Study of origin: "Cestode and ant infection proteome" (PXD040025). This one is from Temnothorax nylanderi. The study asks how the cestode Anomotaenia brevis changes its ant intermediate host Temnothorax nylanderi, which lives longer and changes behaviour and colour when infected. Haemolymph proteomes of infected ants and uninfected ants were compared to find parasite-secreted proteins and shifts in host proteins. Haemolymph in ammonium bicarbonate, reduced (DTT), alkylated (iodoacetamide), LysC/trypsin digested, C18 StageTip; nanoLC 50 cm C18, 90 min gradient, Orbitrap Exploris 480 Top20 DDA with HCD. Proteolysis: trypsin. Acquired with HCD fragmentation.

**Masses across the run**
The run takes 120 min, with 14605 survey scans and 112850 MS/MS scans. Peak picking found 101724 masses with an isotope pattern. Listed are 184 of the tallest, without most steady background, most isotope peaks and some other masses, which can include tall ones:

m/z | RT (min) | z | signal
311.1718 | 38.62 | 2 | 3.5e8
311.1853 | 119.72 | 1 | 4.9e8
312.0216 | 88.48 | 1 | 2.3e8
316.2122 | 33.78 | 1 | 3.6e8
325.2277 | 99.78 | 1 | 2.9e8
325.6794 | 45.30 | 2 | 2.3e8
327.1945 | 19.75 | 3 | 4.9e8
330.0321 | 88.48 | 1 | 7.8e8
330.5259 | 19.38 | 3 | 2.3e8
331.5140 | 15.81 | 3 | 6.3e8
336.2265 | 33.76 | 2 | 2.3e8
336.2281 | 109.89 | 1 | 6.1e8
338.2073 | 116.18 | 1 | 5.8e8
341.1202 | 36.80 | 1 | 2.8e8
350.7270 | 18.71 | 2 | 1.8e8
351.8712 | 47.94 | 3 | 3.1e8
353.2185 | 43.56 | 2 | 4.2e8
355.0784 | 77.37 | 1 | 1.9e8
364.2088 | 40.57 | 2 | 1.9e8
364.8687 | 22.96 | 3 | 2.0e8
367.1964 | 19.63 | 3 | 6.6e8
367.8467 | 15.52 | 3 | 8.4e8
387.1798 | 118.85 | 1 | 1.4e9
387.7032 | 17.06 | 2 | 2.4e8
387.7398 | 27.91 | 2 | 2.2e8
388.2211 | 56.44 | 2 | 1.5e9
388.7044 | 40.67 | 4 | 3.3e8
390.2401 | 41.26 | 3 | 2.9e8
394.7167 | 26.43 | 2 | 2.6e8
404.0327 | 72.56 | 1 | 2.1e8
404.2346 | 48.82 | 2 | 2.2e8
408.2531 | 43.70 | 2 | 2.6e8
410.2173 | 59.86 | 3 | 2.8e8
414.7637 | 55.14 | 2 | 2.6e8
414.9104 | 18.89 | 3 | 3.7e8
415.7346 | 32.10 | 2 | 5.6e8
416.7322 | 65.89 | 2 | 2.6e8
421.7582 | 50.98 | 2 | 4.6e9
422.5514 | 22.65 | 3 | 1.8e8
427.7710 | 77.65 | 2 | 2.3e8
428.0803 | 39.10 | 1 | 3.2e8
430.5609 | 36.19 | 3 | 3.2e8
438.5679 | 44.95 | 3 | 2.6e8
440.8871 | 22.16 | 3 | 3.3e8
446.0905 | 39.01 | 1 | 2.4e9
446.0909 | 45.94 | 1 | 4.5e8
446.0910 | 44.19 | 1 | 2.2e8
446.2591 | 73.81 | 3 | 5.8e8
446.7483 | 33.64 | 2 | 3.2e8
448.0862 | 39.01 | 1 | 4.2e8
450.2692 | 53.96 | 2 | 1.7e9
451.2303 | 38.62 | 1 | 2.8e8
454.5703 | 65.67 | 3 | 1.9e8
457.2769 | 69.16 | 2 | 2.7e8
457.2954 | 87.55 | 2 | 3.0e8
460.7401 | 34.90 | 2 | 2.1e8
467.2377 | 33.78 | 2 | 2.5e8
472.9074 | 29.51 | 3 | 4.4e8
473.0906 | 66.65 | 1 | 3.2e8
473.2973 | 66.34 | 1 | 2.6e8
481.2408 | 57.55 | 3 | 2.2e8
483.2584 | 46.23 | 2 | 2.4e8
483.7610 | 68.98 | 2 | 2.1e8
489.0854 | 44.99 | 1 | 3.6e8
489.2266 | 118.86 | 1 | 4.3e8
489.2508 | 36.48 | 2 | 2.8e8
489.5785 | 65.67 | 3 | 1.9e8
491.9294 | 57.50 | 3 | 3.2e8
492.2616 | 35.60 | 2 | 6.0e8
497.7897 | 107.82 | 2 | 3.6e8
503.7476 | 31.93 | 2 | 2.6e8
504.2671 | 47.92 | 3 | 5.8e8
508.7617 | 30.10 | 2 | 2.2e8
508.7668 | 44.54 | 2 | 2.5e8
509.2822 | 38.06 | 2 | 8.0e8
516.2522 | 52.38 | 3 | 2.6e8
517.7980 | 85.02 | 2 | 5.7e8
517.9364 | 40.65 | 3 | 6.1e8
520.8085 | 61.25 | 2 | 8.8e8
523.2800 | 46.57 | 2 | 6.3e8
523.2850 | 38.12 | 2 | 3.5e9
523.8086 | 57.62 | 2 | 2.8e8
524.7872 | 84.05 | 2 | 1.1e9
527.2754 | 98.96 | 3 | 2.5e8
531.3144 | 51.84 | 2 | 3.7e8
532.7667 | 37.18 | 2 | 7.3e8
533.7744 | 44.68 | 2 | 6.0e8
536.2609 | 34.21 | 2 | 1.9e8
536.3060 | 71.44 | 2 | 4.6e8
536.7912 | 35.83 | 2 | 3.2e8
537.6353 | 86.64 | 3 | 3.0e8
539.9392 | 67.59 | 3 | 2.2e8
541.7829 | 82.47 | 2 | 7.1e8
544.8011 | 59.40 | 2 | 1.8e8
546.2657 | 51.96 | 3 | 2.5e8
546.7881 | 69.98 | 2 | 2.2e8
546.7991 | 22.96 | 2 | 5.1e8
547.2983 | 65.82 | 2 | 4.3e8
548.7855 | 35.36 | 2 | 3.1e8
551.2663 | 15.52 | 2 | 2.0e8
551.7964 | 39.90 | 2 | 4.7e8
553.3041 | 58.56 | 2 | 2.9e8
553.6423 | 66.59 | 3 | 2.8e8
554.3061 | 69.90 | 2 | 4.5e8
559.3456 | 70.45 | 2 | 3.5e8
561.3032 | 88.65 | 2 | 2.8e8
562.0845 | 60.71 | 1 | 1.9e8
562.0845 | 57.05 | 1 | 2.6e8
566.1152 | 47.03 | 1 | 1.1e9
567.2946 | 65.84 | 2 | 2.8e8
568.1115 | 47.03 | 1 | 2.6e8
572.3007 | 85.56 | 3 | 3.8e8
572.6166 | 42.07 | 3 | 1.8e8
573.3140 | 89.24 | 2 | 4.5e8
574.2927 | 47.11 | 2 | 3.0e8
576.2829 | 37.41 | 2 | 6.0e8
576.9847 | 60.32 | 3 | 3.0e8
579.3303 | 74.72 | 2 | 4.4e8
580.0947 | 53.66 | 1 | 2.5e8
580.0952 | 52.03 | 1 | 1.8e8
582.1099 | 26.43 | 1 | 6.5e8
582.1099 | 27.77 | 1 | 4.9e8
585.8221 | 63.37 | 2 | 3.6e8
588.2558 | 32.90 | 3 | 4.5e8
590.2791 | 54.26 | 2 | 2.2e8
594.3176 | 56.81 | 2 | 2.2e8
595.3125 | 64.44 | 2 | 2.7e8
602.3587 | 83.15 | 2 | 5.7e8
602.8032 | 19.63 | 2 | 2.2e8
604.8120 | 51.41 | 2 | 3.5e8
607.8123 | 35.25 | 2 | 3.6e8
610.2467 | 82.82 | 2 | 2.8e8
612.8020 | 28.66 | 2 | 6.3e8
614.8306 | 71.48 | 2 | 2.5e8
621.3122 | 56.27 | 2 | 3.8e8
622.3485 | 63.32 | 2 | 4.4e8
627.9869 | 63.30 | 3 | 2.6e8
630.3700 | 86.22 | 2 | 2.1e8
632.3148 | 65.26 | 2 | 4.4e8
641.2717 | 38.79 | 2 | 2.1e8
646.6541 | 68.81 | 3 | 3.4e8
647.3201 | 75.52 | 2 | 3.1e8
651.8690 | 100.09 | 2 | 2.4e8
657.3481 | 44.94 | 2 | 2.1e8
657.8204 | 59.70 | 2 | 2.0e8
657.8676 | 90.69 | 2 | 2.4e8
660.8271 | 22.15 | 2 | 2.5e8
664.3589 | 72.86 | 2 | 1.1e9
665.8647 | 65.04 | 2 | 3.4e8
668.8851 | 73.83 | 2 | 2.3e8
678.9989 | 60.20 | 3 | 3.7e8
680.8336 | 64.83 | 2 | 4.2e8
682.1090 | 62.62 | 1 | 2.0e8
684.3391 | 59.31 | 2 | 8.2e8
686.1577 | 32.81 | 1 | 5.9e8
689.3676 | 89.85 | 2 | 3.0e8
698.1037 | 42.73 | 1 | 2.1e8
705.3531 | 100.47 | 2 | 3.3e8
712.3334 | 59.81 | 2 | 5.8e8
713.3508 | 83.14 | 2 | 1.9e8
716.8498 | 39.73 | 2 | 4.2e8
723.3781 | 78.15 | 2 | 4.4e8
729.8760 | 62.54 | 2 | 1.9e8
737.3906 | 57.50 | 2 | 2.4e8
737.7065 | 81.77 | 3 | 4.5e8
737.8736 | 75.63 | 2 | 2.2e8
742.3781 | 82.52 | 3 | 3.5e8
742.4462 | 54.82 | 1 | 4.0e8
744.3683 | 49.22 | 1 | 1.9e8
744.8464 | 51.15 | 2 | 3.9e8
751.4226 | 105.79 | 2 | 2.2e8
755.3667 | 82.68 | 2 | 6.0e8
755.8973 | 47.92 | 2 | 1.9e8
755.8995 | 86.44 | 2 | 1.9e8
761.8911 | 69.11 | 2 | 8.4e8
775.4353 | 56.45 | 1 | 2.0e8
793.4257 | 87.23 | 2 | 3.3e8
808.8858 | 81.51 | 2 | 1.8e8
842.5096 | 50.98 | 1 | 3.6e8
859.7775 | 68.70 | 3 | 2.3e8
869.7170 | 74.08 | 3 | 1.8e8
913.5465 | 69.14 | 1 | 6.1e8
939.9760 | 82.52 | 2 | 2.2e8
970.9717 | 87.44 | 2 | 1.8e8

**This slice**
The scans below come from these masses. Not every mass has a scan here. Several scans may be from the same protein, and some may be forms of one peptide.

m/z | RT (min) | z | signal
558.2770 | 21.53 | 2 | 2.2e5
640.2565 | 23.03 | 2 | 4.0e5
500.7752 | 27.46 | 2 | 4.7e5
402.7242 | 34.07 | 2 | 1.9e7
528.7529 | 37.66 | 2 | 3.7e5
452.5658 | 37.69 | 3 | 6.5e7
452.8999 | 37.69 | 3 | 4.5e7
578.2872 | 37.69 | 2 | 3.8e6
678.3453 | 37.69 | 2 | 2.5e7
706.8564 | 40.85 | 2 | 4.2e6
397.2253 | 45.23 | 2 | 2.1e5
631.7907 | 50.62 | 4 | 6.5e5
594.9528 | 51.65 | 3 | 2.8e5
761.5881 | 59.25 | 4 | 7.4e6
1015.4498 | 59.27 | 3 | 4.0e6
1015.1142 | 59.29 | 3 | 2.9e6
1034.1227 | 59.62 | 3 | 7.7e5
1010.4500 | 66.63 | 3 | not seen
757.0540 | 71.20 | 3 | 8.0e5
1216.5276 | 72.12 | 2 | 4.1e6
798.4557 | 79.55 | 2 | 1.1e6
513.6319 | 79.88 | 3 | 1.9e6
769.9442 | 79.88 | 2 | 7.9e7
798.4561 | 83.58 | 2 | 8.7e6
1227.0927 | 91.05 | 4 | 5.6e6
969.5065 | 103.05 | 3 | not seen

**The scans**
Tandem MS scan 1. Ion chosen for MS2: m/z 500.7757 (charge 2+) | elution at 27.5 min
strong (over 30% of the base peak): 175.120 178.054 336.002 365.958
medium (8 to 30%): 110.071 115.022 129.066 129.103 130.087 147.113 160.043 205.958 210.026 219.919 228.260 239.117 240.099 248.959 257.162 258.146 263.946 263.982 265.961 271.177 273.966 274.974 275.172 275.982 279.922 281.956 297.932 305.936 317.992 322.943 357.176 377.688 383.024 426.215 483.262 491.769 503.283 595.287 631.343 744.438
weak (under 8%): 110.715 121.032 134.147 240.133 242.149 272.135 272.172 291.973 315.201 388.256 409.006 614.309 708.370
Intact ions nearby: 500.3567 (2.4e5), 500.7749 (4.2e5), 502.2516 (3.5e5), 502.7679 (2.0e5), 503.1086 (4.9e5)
Ranked matches:
* QQIQDIQK (99%)
Assigned peaks:
147.113	y1 +K
275.172	y2 +Q
388.256	y3 +I
503.283	y4 +D
631.343	y5 +Q
129.103	y1-H2O
130.087	y1-NH3
257.162	y2-H2O
258.146	y2-NH3
239.117	b2-H2O
240.099	b2-NH3
595.287	b5-H2O
708.370	b6-H2O
491.769	precursor-H2O++

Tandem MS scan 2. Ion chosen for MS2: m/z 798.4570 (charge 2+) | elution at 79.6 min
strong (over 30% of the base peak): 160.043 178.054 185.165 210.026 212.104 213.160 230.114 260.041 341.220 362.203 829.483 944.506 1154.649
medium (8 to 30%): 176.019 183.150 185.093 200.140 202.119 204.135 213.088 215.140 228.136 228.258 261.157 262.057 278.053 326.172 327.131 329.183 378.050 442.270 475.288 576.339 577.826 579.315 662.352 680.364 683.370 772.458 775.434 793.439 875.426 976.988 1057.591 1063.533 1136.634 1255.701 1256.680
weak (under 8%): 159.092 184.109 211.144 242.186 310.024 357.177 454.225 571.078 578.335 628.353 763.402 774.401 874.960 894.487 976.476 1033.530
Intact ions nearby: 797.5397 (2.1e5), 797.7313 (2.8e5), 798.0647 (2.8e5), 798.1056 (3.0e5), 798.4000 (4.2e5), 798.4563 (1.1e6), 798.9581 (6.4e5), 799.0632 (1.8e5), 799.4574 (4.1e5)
Ranked matches: no reliable match

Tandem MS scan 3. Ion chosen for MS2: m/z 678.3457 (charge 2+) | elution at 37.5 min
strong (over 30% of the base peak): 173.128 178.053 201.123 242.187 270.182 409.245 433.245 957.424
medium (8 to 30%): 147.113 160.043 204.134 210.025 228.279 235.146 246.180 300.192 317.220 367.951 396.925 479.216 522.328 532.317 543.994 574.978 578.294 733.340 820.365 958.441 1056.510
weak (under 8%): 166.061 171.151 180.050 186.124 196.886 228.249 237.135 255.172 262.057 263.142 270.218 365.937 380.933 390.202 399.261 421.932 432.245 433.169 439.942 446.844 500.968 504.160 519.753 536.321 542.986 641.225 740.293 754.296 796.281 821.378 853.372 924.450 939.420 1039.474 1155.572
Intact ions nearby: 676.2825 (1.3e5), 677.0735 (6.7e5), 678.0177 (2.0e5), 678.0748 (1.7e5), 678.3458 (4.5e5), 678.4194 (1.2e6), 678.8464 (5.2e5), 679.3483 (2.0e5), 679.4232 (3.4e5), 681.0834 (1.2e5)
Ranked matches:
* SIVVHSGEDDLGK (99%)
Assigned peaks:
147.113	y1 +K
204.134	y2 +G
317.220	y3 +L
432.245	y4 +D
733.340	y7 +GED
820.365	y8 +S
957.424	y9 +H
479.216	y9++
1056.510	y10 +V
1155.572	y11 +V
578.294	y11++
201.123	b2 +SI
300.192	b3 +V
399.261	b4 +V
536.321	b5 +H
924.450	b9
1039.474	b10 +D
186.124	y2-H2O
939.420	y9-H2O
519.753	y10-H2O++
173.128	a2

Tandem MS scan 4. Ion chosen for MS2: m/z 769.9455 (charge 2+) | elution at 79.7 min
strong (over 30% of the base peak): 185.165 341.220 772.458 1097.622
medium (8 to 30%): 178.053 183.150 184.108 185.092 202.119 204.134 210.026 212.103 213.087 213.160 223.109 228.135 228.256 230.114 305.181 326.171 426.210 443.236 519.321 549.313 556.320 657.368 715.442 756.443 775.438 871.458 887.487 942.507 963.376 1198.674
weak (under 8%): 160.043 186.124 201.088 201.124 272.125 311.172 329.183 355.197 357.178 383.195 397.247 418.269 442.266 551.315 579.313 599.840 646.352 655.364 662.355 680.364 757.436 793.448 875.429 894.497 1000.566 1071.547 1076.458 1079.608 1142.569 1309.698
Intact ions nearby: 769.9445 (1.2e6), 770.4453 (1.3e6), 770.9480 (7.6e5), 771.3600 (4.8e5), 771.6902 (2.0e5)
Ranked matches:
* IVQTPLDGPVTITGK (99%)
Assigned peaks:
204.134	y2 +GK
305.181	y3 +T
418.269	y4 +I
519.321	y5 +T
715.442	y7 +PV
772.458	y8 +G
887.487	y9 +D
1000.566	y10 +L
1097.622	y11 +P
549.313	y11++
1198.674	y12 +T
599.840	y12++
213.160	b2 +IV
341.220	b3 +Q
442.266	b4 +T
186.124	y2-H2O
1079.608	y11-H2O
1309.698	y13-NH3
655.364	y13-NH3++
185.165	a2
201.124	VT internal
202.119	QT-CO internal
212.103	QT-H2O internal
228.135	VQ internal
230.114	QT internal
311.172	VQT-H2O internal
326.171	PLD internal
329.183	VQT internal
355.197	GPVT internal
383.195	PLDG internal
579.313	PLDGPV internal

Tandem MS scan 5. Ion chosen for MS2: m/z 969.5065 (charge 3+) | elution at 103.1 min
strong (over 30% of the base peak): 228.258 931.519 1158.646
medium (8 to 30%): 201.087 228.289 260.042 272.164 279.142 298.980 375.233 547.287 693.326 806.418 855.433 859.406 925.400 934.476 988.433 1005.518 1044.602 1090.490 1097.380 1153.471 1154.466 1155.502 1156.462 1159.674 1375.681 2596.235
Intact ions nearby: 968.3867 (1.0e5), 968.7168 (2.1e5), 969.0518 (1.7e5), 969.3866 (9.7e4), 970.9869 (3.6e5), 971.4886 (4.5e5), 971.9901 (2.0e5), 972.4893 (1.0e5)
Ranked matches:
* HVGDLGNIQANSAGEATINITDNIISLR (90%)
Assigned peaks:
375.233	y3 +SLR
931.519	y8
1044.602	y9 +I
1158.646	y10 +N
693.326	b7
806.418	b8 +I
934.476	b9 +Q
1005.518	b10 +A

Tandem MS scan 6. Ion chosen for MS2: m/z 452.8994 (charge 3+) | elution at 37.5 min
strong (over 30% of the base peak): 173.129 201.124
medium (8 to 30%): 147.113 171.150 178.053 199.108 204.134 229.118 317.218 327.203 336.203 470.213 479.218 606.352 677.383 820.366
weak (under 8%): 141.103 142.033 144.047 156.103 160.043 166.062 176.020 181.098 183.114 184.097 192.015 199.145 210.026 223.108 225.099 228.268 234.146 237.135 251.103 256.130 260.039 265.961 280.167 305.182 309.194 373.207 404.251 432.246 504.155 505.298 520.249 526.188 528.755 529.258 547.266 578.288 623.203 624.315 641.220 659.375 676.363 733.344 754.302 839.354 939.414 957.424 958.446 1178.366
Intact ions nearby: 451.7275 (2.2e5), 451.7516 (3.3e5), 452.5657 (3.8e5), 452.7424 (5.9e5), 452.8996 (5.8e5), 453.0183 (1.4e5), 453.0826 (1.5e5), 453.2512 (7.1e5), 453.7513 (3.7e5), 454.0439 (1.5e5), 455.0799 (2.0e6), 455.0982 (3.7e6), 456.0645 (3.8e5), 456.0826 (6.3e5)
Ranked matches:
* SIVVHSGEDDLGK with an M+1 precursor (99%)
Assigned peaks:
147.113	y1 +K
204.134	y2 +G
317.218	y3 +L
432.246	y4 +D
547.266	y5 +D
733.344	y7 +GE
820.366	y8 +S
957.424	y9 +H
479.218	y9++
528.755	y10++ +V
578.288	y11++ +V
201.124	b2 +SI
529.258	y5-H2O
939.414	y9-H2O
470.213	y9-H2O++
183.114	b2-H2O
173.129	a2
171.150	VV-CO internal
199.145	VV internal
225.099	HS internal
229.118	DL internal
237.135	VH internal
336.203	VVH internal

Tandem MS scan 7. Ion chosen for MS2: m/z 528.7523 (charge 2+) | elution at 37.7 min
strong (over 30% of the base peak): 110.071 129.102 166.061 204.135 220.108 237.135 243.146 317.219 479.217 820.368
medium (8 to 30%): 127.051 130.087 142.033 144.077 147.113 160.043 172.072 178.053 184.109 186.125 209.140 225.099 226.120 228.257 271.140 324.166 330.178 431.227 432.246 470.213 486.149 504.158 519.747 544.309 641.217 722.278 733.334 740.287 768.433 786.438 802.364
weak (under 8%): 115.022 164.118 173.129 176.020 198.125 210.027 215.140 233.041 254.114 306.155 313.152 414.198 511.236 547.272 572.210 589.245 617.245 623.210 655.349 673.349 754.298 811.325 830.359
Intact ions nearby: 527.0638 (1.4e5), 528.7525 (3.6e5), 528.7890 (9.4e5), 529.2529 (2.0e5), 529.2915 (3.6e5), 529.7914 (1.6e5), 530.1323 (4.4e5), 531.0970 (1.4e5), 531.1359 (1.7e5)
Relative to scan 3, this peptide measures about 299.19 Da lighter. The two peak together, so the shorter may have broken off the longer in the ion source. Shared peaks include that scan's y1, y2, y3, y4, y7, y8 and y9++. Shifted by that mass: scan 3's b5 to 237.135 (b2 here), b10 to 740.287 (b7 here).
Ranked matches:
* VHSGEDDLGK (99%)
Assigned peaks:
147.113	y1 +K
204.135	y2 +G
317.219	y3 +L
432.246	y4 +D
547.272	y5 +D
733.334	y7 +GE
820.368	y8 +S
479.217	y9++ +H
237.135	b2 +VH
324.166	b3 +S
740.287	b7
129.102	y1-H2O
130.087	y1-NH3
186.125	y2-H2O
802.364	y8-H2O
470.213	y9-H2O++
306.155	b3-H2O
722.278	b7-H2O
209.140	a2
519.747	precursor-H2O++
225.099	HS internal
110.071	imm(H)

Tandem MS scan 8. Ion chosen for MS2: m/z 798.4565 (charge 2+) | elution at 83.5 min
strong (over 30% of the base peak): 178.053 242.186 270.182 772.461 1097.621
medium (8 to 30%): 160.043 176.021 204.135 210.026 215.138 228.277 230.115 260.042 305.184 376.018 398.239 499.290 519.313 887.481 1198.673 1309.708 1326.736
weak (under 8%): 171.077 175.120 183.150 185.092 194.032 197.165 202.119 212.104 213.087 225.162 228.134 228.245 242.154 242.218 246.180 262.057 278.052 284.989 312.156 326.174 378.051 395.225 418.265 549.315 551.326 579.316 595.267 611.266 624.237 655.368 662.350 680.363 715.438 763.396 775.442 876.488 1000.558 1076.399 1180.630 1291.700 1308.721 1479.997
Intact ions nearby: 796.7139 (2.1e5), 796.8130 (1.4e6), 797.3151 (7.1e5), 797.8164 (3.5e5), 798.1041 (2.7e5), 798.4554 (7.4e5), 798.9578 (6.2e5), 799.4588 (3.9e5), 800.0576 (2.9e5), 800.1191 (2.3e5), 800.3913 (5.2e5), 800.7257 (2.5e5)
Compared with scan 4, the neutral mass is about 57.02 Da heavier. The peaks in common include scan 4's y5, y7, y8, y9, y10, y11, y11++ and y12. Moved by the same mass: that scan's b2 to 270.182, b3 to 398.239, b4 to 499.290.
Ranked matches:
* [+57.0215]-IVQTPLDGPVTITGK (70%)
Assigned peaks:
204.135	y2 +GK
305.184	y3 +T
418.265	y4 +I
519.313	y5 +T
715.438	y7 +PV
772.461	y8 +G
887.481	y9 +D
1000.558	y10 +L
1097.621	y11 +P
549.315	y11++
1198.673	y12 +T
1326.736	y13 +Q
270.182	b2 +[+57.0215]-IV
398.239	b3 +Q
499.290	b4 +T
1308.721	y13-H2O
1309.708	y13-NH3
579.316	b5-NH3
242.186	a2
202.119	QT-CO internal
212.104	QT-H2O internal
215.138	TI internal
228.134	VQ internal
230.115	QT internal
326.174	PLD internal

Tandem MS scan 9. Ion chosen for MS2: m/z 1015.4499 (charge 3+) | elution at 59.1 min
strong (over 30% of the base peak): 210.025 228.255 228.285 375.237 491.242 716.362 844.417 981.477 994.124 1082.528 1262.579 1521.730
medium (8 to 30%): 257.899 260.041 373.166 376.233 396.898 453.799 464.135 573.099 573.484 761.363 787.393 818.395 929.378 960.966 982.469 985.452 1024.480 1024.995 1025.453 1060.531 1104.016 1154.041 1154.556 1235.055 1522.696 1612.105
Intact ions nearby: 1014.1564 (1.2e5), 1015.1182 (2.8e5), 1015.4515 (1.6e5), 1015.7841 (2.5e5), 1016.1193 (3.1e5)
Ranked matches:
* GDLSM[+15.9949]GC[+57.0215]TSAGAHFNPENVTHGAPEDTVR with an M+1 precursor (90%)
Assigned peaks:
375.237	y3 +TVR
716.362	y6 +PED
787.393	y7 +A
844.417	y8 +G
981.477	y9 +H
491.242	y9++
1082.528	y10 +T
1521.730	y14
761.363	y14++
818.395	y15++ +N
1024.480	y19++
1154.041	y22++ +TSA
1262.579	y24++ +GC[+57.0215]
373.166	b4

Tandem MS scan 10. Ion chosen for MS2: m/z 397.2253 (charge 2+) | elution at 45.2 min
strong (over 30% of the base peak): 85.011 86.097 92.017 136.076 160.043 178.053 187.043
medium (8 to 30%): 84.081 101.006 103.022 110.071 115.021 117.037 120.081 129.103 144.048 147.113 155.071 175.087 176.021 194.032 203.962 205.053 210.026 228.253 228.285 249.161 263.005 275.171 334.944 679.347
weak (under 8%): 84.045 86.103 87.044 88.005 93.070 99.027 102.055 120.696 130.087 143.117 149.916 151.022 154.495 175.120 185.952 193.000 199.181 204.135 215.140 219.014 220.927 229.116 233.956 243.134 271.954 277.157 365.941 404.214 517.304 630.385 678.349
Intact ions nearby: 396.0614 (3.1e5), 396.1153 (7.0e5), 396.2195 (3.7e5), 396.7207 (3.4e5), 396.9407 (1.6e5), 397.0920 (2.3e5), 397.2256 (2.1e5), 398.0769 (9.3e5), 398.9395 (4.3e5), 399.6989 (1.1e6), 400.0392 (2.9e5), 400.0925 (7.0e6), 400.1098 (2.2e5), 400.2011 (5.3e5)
Ranked matches:
* YLLEAGK (99%)
Assigned peaks:
147.113	y1 +K
204.135	y2 +G
275.171	y3 +A
404.214	y4 +E
517.304	y5 +L
630.385	y6 +L
277.157	b2 +YL
129.103	y1-H2O
130.087	y1-NH3
249.161	a2
84.045	imm(E-H2O)
84.081	imm(K-NH3)
86.097	imm(L/I)
102.055	imm(E)
136.076	imm(Y)

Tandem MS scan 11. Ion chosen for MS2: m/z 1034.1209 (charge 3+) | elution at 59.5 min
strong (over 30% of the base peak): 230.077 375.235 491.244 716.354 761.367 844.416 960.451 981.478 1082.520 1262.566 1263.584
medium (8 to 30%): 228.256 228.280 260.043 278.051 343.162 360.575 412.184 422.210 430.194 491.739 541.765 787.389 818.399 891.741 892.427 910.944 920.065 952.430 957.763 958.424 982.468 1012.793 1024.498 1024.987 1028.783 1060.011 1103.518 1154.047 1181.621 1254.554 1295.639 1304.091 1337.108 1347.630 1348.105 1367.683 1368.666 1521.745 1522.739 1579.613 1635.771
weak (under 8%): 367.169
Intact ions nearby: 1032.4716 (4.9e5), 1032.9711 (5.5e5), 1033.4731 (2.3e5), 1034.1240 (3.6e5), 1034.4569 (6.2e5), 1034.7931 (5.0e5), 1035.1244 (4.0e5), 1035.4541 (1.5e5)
Ranked matches:
* [+57.0215]-GDLSM[+15.9949]GC[+57.0215]TSAGAHFNPENVTHGAPEDTVR (70%)
Assigned peaks:
375.235	y3 +TVR
716.354	y6 +PED
787.389	y7 +A
844.416	y8 +G
981.478	y9 +H
491.244	y9++
1082.520	y10 +T
541.765	y10++
1295.639	y12 +NV
1521.745	y14 +PE
761.367	y14++
1635.771	y15 +N
818.399	y15++
960.451	y17++ +HF
1024.498	y19++ +GA
1060.011	y20++ +A
1103.518	y21++ +S
1154.047	y22++ +T
1262.566	y24++ +GC[+57.0215]
920.065	y26+++ +SM[+15.9949]
957.763	y27+++ +L
230.077	b2 +[+57.0215]-GD
343.162	b3 +L
430.194	b4 +S
1579.613	b15
412.184	b4-H2O
1012.793	precursor-CH4SO+++
1522.739	y14 iso1

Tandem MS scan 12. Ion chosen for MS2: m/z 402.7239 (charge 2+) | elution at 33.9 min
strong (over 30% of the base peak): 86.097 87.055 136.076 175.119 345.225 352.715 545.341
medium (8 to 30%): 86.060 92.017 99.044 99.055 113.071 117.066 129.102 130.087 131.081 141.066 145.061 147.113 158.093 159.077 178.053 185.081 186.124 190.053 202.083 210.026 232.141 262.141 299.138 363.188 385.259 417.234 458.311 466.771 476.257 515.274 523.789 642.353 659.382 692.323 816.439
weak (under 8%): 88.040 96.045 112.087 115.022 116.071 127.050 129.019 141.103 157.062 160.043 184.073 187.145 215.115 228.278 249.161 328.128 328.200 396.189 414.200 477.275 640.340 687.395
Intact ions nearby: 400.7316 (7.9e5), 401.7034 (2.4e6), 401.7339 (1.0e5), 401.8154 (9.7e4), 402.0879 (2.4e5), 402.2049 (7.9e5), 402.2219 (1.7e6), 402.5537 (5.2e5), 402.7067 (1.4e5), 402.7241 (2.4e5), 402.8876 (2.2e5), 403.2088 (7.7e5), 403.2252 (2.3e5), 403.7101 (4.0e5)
Ranked matches:
* GSNSILGR with an M+1 precursor (99%)
Assigned peaks:
175.119	y1 +R
232.141	y2 +G
345.225	y3 +L
458.311	y4 +I
545.341	y5 +S
659.382	y6 +N
145.061	b2 +GS
158.093	y1-NH3
215.115	y2-NH3
328.200	y3-NH3
642.353	y6-NH3
127.050	b2-H2O
328.128	b4-H2O
117.066	a2
86.097	imm(L/I)
87.055	imm(N)
112.087	imm(R-NH3)

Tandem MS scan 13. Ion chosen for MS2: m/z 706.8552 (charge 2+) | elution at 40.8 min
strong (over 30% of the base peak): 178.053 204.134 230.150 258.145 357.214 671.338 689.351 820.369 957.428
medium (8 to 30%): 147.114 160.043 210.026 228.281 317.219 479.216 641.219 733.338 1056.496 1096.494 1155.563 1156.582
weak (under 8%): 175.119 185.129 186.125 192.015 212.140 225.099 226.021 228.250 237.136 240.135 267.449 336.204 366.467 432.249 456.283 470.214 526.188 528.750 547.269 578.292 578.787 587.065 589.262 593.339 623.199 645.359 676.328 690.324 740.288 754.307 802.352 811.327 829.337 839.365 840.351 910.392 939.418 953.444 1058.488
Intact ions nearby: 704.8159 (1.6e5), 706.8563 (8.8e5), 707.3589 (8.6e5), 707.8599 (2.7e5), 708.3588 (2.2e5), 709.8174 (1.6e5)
Relative to scan 3, this peptide measures about 57.02 Da heavier. Shared peaks include scan 3's y4, y7, y8, y9, y9++, y10, y11 and y11++. Shifted by that mass: scan 3's b2 to 258.145, b3 to 357.214, b4 to 456.283, b5 to 593.339, b10 to 1096.494.
Ranked matches:
* [+57.0215]-SIVVHSGEDDLGK (70%)
Assigned peaks:
147.114	y1 +K
204.134	y2 +G
317.219	y3 +L
432.249	y4 +D
547.269	y5 +D
733.338	y7 +GE
820.369	y8 +S
957.428	y9 +H
479.216	y9++
1056.496	y10 +V
528.750	y10++
1155.563	y11 +V
578.292	y11++
258.145	b2 +[+57.0215]-SI
357.214	b3 +V
456.283	b4 +V
593.339	b5 +H
1096.494	b10
186.125	y2-H2O
802.352	y8-H2O
939.418	y9-H2O
470.214	y9-H2O++
240.135	b2-H2O
230.150	a2
225.099	HS internal
237.136	VH internal
336.204	VVH internal

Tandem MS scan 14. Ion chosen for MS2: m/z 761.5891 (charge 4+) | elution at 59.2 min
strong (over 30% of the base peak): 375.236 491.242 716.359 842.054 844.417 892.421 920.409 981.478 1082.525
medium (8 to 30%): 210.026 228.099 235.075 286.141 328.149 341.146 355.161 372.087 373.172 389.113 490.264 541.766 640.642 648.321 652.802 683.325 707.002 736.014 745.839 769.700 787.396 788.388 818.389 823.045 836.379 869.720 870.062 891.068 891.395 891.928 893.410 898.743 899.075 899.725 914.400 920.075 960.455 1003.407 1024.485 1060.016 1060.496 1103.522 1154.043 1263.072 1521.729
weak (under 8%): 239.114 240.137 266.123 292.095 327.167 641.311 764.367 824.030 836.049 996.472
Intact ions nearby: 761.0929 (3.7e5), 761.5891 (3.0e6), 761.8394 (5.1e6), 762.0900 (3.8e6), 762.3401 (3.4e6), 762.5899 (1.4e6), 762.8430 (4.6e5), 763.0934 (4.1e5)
Ranked matches:
* GDLSM[+15.9949]GC[+57.0215]TSAGAHFNPENVTHGAPEDTVR (99%)
Assigned peaks:
375.236	y3 +TVR
490.264	y4 +D
716.359	y6 +PE
787.396	y7 +A
844.417	y8 +G
981.478	y9 +H
491.242	y9++
1082.525	y10 +T
541.766	y10++
648.321	y12++ +NV
1521.729	y14 +PE
818.389	y15++ +N
891.928	y16++ +F
960.455	y17++ +H
640.642	y17+++
1024.485	y19++ +GA
683.325	y19+++
707.002	y20+++ +A
1103.522	y21++ +S
736.014	y21+++
1154.043	y22++ +T
769.700	y22+++
823.045	y23+++ +C[+57.0215]
842.054	y24+++ +G
891.068	y25+++ +M[+15.9949]
920.075	y26+++ +S
286.141	b3 +GDL
373.172	b4 +S
355.161	b4-H2O
235.075	SM[+15.9949] internal
239.114	TH internal
266.123	GAH internal
292.095	SM[+15.9949]G internal
341.146	NPE internal
920.409	y26+++ iso1

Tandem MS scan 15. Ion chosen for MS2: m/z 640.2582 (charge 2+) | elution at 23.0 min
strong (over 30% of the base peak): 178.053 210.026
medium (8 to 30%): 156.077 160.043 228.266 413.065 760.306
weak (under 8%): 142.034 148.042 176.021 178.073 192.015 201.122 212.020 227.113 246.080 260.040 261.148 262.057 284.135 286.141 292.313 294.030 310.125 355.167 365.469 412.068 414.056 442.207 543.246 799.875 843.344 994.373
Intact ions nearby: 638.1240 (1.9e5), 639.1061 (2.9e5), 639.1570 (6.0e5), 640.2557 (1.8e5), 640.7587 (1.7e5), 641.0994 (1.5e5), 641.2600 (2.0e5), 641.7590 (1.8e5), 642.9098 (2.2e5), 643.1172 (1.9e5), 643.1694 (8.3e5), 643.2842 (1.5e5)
Ranked matches:
* GDLSM[+15.9949]GC[+57.0215]TSAGAH (99%)
Assigned peaks:
156.077	y1 +H
227.113	y2 +A
284.135	y3 +G
355.167	y4 +A
442.207	y5 +S
543.246	y6 +T
760.306	y8 +GC[+57.0215]
994.373	y10 +SM[+15.9949]
286.141	b3 +GDL
843.344	y9-CH4SO

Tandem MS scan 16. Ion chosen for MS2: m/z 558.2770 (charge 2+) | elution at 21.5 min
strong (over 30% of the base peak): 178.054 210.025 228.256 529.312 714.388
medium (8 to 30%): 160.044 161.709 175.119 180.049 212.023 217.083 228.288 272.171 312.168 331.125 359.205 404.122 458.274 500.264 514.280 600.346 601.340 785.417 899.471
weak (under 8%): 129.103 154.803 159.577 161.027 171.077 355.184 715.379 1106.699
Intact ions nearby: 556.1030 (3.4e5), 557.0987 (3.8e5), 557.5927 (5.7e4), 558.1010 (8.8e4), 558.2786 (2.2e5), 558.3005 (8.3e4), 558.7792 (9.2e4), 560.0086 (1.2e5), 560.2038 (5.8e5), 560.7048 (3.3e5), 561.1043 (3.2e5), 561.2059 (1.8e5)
Ranked matches:
* TDNANAAVSPR (99%)
Assigned peaks:
175.119	y1 +R
272.171	y2 +P
359.205	y3 +S
458.274	y4 +V
529.312	y5 +A
600.346	y6 +A
714.388	y7 +N
785.417	y8 +A
899.471	y9 +N
217.083	b2 +TD
331.125	b3 +N

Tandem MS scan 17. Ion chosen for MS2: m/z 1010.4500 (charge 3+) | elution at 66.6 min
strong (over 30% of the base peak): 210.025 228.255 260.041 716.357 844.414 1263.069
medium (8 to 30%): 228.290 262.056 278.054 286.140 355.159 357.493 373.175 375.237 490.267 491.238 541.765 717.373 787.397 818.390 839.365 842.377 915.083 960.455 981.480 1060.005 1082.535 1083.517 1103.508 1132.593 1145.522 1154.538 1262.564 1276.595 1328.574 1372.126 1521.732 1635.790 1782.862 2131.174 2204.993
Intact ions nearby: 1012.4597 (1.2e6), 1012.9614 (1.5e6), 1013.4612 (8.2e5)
Ranked matches:
* GDLSMGC[+57.0215]TSAGAHFNPENVTHGAPEDTVR with an M+2 precursor (99%)
Assigned peaks:
375.237	y3 +TVR
490.267	y4 +D
716.357	y6 +PE
787.397	y7 +A
844.414	y8 +G
981.480	y9 +H
491.238	y9++
1082.535	y10 +T
541.765	y10++
1521.732	y14
1635.790	y15 +N
818.390	y15++
1782.862	y16 +F
960.455	y17++ +H
1060.005	y20++ +AGA
1103.508	y21++ +S
1262.564	y24++ +GC[+57.0215]T
286.140	b3 +GDL
373.175	b4 +S
1145.522	y22-NH3++
355.159	b4-H2O
1263.069	y24++ iso1

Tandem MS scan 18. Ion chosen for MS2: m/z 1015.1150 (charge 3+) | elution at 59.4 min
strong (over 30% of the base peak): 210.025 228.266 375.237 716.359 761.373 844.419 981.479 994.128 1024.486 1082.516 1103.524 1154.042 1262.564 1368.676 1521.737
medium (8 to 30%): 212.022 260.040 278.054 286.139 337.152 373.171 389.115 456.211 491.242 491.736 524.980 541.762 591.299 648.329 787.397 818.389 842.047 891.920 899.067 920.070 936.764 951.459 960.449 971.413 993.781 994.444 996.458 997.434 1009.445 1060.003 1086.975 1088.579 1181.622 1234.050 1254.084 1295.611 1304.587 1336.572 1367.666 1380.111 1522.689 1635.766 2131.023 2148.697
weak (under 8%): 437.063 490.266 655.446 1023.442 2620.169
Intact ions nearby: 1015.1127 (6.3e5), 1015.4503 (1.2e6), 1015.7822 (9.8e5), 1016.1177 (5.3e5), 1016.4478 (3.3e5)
The same neutral mass as scan 14, in a different charge state and at about the same time. The peaks in common include that scan's y14, y15++, y16++, y17++, y19++, y21++, y22++ and y26+++.
Ranked matches:
* GDLSM[+15.9949]GC[+57.0215]TSAGAHFNPENVTHGAPEDTVR (99%)
Assigned peaks:
375.237	y3 +TVR
490.266	y4 +D
716.359	y6 +PE
787.397	y7 +A
844.419	y8 +G
981.479	y9 +H
491.242	y9++
1082.516	y10 +T
541.762	y10++
591.299	y11++ +V
1295.611	y12 +N
648.329	y12++
1521.737	y14 +PE
761.373	y14++
1635.766	y15 +N
818.389	y15++
891.920	y16++ +F
960.449	y17++ +H
1024.486	y19++ +GA
1060.003	y20++ +A
1103.524	y21++ +S
1154.042	y22++ +T
1234.050	y23++ +C[+57.0215]
1262.564	y24++ +G
920.070	y26+++ +SM[+15.9949]
286.139	b3 +GDL
373.171	b4 +S
951.459	y17-H2O++
456.211	b5-CH4SO
993.781	precursor-CH4SO+++
1009.445	precursor-NH3+++

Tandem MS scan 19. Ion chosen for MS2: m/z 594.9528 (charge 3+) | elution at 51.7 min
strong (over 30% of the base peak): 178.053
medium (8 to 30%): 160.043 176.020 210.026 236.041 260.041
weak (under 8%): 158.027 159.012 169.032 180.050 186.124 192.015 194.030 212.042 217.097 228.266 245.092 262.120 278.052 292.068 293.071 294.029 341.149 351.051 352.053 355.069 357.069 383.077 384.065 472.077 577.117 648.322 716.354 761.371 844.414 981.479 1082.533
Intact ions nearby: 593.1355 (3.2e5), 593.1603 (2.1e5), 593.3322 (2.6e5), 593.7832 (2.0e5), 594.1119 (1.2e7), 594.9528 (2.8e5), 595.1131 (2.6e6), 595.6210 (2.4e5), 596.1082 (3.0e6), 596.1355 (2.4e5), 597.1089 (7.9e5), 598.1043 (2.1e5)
Against scan 18, the neutral mass is about 1260.49 Da lighter. Recurring here: that scan's y6, y8, y9, y10, y12++ and y14++.
Ranked matches:
* FNPENVTHGAPEDTVR (90%)
Assigned peaks:
716.354	y6
844.414	y8 +GA
981.479	y9 +H
1082.533	y10 +T
648.322	y12++ +NV
761.371	y14++ +PE
262.120	b2 +FN
245.092	b2-NH3

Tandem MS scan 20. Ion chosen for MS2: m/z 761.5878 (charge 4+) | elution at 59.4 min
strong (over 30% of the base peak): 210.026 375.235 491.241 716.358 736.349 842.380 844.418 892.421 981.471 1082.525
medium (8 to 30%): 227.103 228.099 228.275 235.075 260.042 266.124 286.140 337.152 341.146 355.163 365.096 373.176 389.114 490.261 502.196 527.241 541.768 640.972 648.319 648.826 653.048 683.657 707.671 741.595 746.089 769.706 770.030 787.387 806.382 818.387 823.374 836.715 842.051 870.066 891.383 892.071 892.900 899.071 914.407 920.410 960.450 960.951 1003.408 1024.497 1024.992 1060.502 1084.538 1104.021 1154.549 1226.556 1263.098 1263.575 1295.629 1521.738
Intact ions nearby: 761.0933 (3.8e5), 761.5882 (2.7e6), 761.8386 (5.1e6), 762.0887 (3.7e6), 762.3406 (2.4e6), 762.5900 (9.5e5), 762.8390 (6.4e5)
Same neutral mass as scan 18, in a different charge state and at about the same time. Recurring here: that scan's y10, y10++, y12, y12++, y14, y15++, y17++ and y19++.
Ranked matches:
* GDLSM[+15.9949]GC[+57.0215]TSAGAHFNPENVTHGAPEDTVR (99%)
Assigned peaks:
375.235	y3 +TVR
490.261	y4 +D
716.358	y6 +PE
787.387	y7 +A
844.418	y8 +G
981.471	y9 +H
491.241	y9++
1082.525	y10 +T
541.768	y10++
1295.629	y12 +NV
648.319	y12++
1521.738	y14 +PE
818.387	y15++ +N
960.450	y17++ +HF
1024.497	y19++ +GA
769.706	y22+++ +TSA
842.051	y24+++ +GC[+57.0215]
286.140	b3 +GDL
373.176	b4 +S
355.163	b4-H2O
502.196	b5-H2O
227.103	PE internal
235.075	SM[+15.9949] internal
266.124	GAH internal
341.146	NPE internal
365.096	M[+15.9949]GC[+57.0215] internal
648.826	y12++ iso1
960.951	y17++ iso1

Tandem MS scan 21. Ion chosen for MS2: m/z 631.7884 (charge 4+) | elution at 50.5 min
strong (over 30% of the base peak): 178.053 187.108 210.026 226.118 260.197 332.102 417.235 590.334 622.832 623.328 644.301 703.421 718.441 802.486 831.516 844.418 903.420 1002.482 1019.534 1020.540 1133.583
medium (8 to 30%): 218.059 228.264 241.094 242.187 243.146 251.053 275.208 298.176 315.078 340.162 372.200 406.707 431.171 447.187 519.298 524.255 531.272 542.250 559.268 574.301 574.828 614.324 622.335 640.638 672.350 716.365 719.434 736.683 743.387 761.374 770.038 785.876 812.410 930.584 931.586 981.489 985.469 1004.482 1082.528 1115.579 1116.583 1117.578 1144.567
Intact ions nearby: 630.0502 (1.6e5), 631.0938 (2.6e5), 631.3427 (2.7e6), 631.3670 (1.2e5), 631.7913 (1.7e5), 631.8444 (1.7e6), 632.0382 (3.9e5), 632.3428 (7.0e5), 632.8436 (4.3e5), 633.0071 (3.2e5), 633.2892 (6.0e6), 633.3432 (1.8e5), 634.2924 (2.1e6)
Compared with scan 19, the neutral mass is about 741.29 Da heavier. Recurring here: scan 19's y6, y8, y9, y10 and y14++.
Ranked matches:
* GC[+57.0215]TSAGAHFNPENVTHGAPEDTVR (90%)
Assigned peaks:
716.365	y6
844.418	y8 +GA
981.489	y9 +H
1082.528	y10 +T
761.374	y14++
640.638	y17+++ +HFN
218.059	b2 +GC[+57.0215]

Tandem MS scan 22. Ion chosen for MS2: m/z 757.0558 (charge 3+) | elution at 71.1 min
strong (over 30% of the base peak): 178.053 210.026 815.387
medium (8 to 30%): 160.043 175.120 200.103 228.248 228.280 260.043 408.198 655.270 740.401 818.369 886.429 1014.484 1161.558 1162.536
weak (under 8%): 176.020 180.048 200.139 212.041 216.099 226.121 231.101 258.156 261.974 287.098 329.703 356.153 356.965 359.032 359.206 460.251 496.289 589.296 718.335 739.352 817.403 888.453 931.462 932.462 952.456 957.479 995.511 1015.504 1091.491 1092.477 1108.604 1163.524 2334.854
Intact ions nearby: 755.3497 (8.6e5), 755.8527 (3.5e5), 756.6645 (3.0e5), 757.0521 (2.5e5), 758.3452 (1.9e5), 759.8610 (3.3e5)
Ranked matches:
* VLKPPGGGSSDIFGAAPEETSPR (99%)
Assigned peaks:
175.120	y1 +R
359.206	y3 +SP
460.251	y4 +T
589.296	y5 +E
718.335	y6 +E
815.387	y7 +P
408.198	y7++
886.429	y8 +A
957.479	y9 +A
1014.484	y10 +G
1161.558	y11 +F
995.511	b11
1108.604	b12 +I
200.103	GAA internal

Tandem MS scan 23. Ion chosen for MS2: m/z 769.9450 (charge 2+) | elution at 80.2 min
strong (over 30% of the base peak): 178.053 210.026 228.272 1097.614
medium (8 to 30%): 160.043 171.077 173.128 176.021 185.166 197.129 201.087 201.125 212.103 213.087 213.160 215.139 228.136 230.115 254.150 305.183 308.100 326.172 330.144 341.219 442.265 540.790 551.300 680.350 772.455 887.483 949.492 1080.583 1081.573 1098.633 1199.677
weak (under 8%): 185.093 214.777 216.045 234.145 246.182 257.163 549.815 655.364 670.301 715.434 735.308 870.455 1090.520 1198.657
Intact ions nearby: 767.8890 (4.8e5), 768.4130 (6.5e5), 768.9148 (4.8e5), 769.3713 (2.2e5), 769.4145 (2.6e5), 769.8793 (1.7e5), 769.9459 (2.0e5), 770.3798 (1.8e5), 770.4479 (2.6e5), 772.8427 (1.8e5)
Same precursor as scan 4. Shared peaks include scan 4's b3, b4, y3, y7, y8, y9, y11 and y12.
Ranked matches:
* IVQTPLDGPVTITGK (99%)
Assigned peaks:
305.183	y3 +TGK
715.434	y7
772.455	y8 +G
887.483	y9 +D
1097.614	y11 +PL
1198.657	y12 +T
213.160	b2 +IV
341.219	b3 +Q
442.265	b4 +T
870.455	y9-NH3
1080.583	y11-NH3
540.790	y11-NH3++
655.364	y13-NH3++
185.166	a2
254.150	GPV internal
326.172	PLD internal

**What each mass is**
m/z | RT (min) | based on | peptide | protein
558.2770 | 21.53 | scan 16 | TDNANAAVSPR | Microtubule-associated protein Jupiter (A0A6J1QTY0)
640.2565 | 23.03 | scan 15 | GDLSM[+15.9949]GC[+57.0215]TSAGAH | Superoxide dismutase [Cu-Zn] (A0A6J1PGM8)
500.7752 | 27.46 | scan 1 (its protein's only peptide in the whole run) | QQIQDIQK | H/ACA ribonucleoprotein complex subunit 2 (A0A6J1PZG9) (rests on one peptide)
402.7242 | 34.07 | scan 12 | GSNSILGR with an M+1 precursor | Superoxide dismutase [Cu-Zn] (A0A6J1PGM8)
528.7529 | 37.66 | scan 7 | VHSGEDDLGK | Superoxide dismutase [Cu-Zn] (A0A6J1PGM8)
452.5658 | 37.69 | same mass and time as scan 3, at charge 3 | SIVVHSGEDDLGK | Superoxide dismutase [Cu-Zn] (A0A6J1PGM8)
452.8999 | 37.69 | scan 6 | SIVVHSGEDDLGK with an M+1 precursor | Superoxide dismutase [Cu-Zn] (A0A6J1PGM8)
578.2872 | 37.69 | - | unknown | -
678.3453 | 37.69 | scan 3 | SIVVHSGEDDLGK | Superoxide dismutase [Cu-Zn] (A0A6J1PGM8)
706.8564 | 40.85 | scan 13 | [+57.0215]-SIVVHSGEDDLGK (uncertain) | Superoxide dismutase [Cu-Zn] (A0A6J1PGM8), if the peptide is right
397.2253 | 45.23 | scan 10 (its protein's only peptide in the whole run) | YLLEAGK | Uridine 5'-monophosphate synthase (A0A6J1QA70) (rests on one peptide)
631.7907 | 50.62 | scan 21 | GC[+57.0215]TSAGAHFNPENVTHGAPEDTVR | Superoxide dismutase [Cu-Zn] (A0A6J1PGM8)
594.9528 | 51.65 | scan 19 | FNPENVTHGAPEDTVR | Superoxide dismutase [Cu-Zn] (A0A6J1PGM8)
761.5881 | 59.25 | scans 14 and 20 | GDLSM[+15.9949]GC[+57.0215]TSAGAHFNPENVTHGAPEDTVR | Superoxide dismutase [Cu-Zn] (A0A6J1PGM8)
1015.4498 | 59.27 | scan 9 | GDLSM[+15.9949]GC[+57.0215]TSAGAHFNPENVTHGAPEDTVR with an M+1 precursor | Superoxide dismutase [Cu-Zn] (A0A6J1PGM8)
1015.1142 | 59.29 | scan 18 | GDLSM[+15.9949]GC[+57.0215]TSAGAHFNPENVTHGAPEDTVR | Superoxide dismutase [Cu-Zn] (A0A6J1PGM8)
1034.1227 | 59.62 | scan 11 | [+57.0215]-GDLSM[+15.9949]GC[+57.0215]TSAGAHFNPENVTHGAPEDTVR (uncertain) | Superoxide dismutase [Cu-Zn] (A0A6J1PGM8), if the peptide is right
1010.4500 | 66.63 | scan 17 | GDLSMGC[+57.0215]TSAGAHFNPENVTHGAPEDTVR with an M+2 precursor | Superoxide dismutase [Cu-Zn] (A0A6J1PGM8)
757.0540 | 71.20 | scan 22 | VLKPPGGGSSDIFGAAPEETSPR | Microtubule-associated protein Jupiter (A0A6J1QTY0)
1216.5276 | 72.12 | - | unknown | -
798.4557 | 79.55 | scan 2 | unknown | -
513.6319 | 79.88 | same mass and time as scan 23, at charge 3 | IVQTPLDGPVTITGK | Superoxide dismutase [Cu-Zn] (A0A6J1PGM8)
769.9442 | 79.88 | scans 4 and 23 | IVQTPLDGPVTITGK | Superoxide dismutase [Cu-Zn] (A0A6J1PGM8)
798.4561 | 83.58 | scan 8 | [+57.0215]-IVQTPLDGPVTITGK (uncertain) | Superoxide dismutase [Cu-Zn] (A0A6J1PGM8), if the peptide is right
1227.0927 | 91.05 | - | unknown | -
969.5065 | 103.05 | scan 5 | HVGDLGNIQANSAGEATINITDNIISLR | Superoxide dismutase [Cu-Zn] (A0A6J1PGM8)

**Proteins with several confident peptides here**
- Scans 3, 4, 5, 6, 7, 9, 12, 14, 15, 17, 18, 19, 20, 21 and 23: 9 peptides of Superoxide dismutase [Cu-Zn] (LOC112452437, A0A6J1PGM8, Temnothorax curvispinosus). These scans cover residues 75-89 and 106-183 of its 242 residues. Scans 8, 11 and 13 may belong here too.
- Scans 16 and 22: 2 peptides of Microtubule-associated protein Jupiter (LOC112463716, A0A6J1QTY0, Temnothorax curvispinosus). These scans cover residues 22-44 and 68-78 of its 255 residues.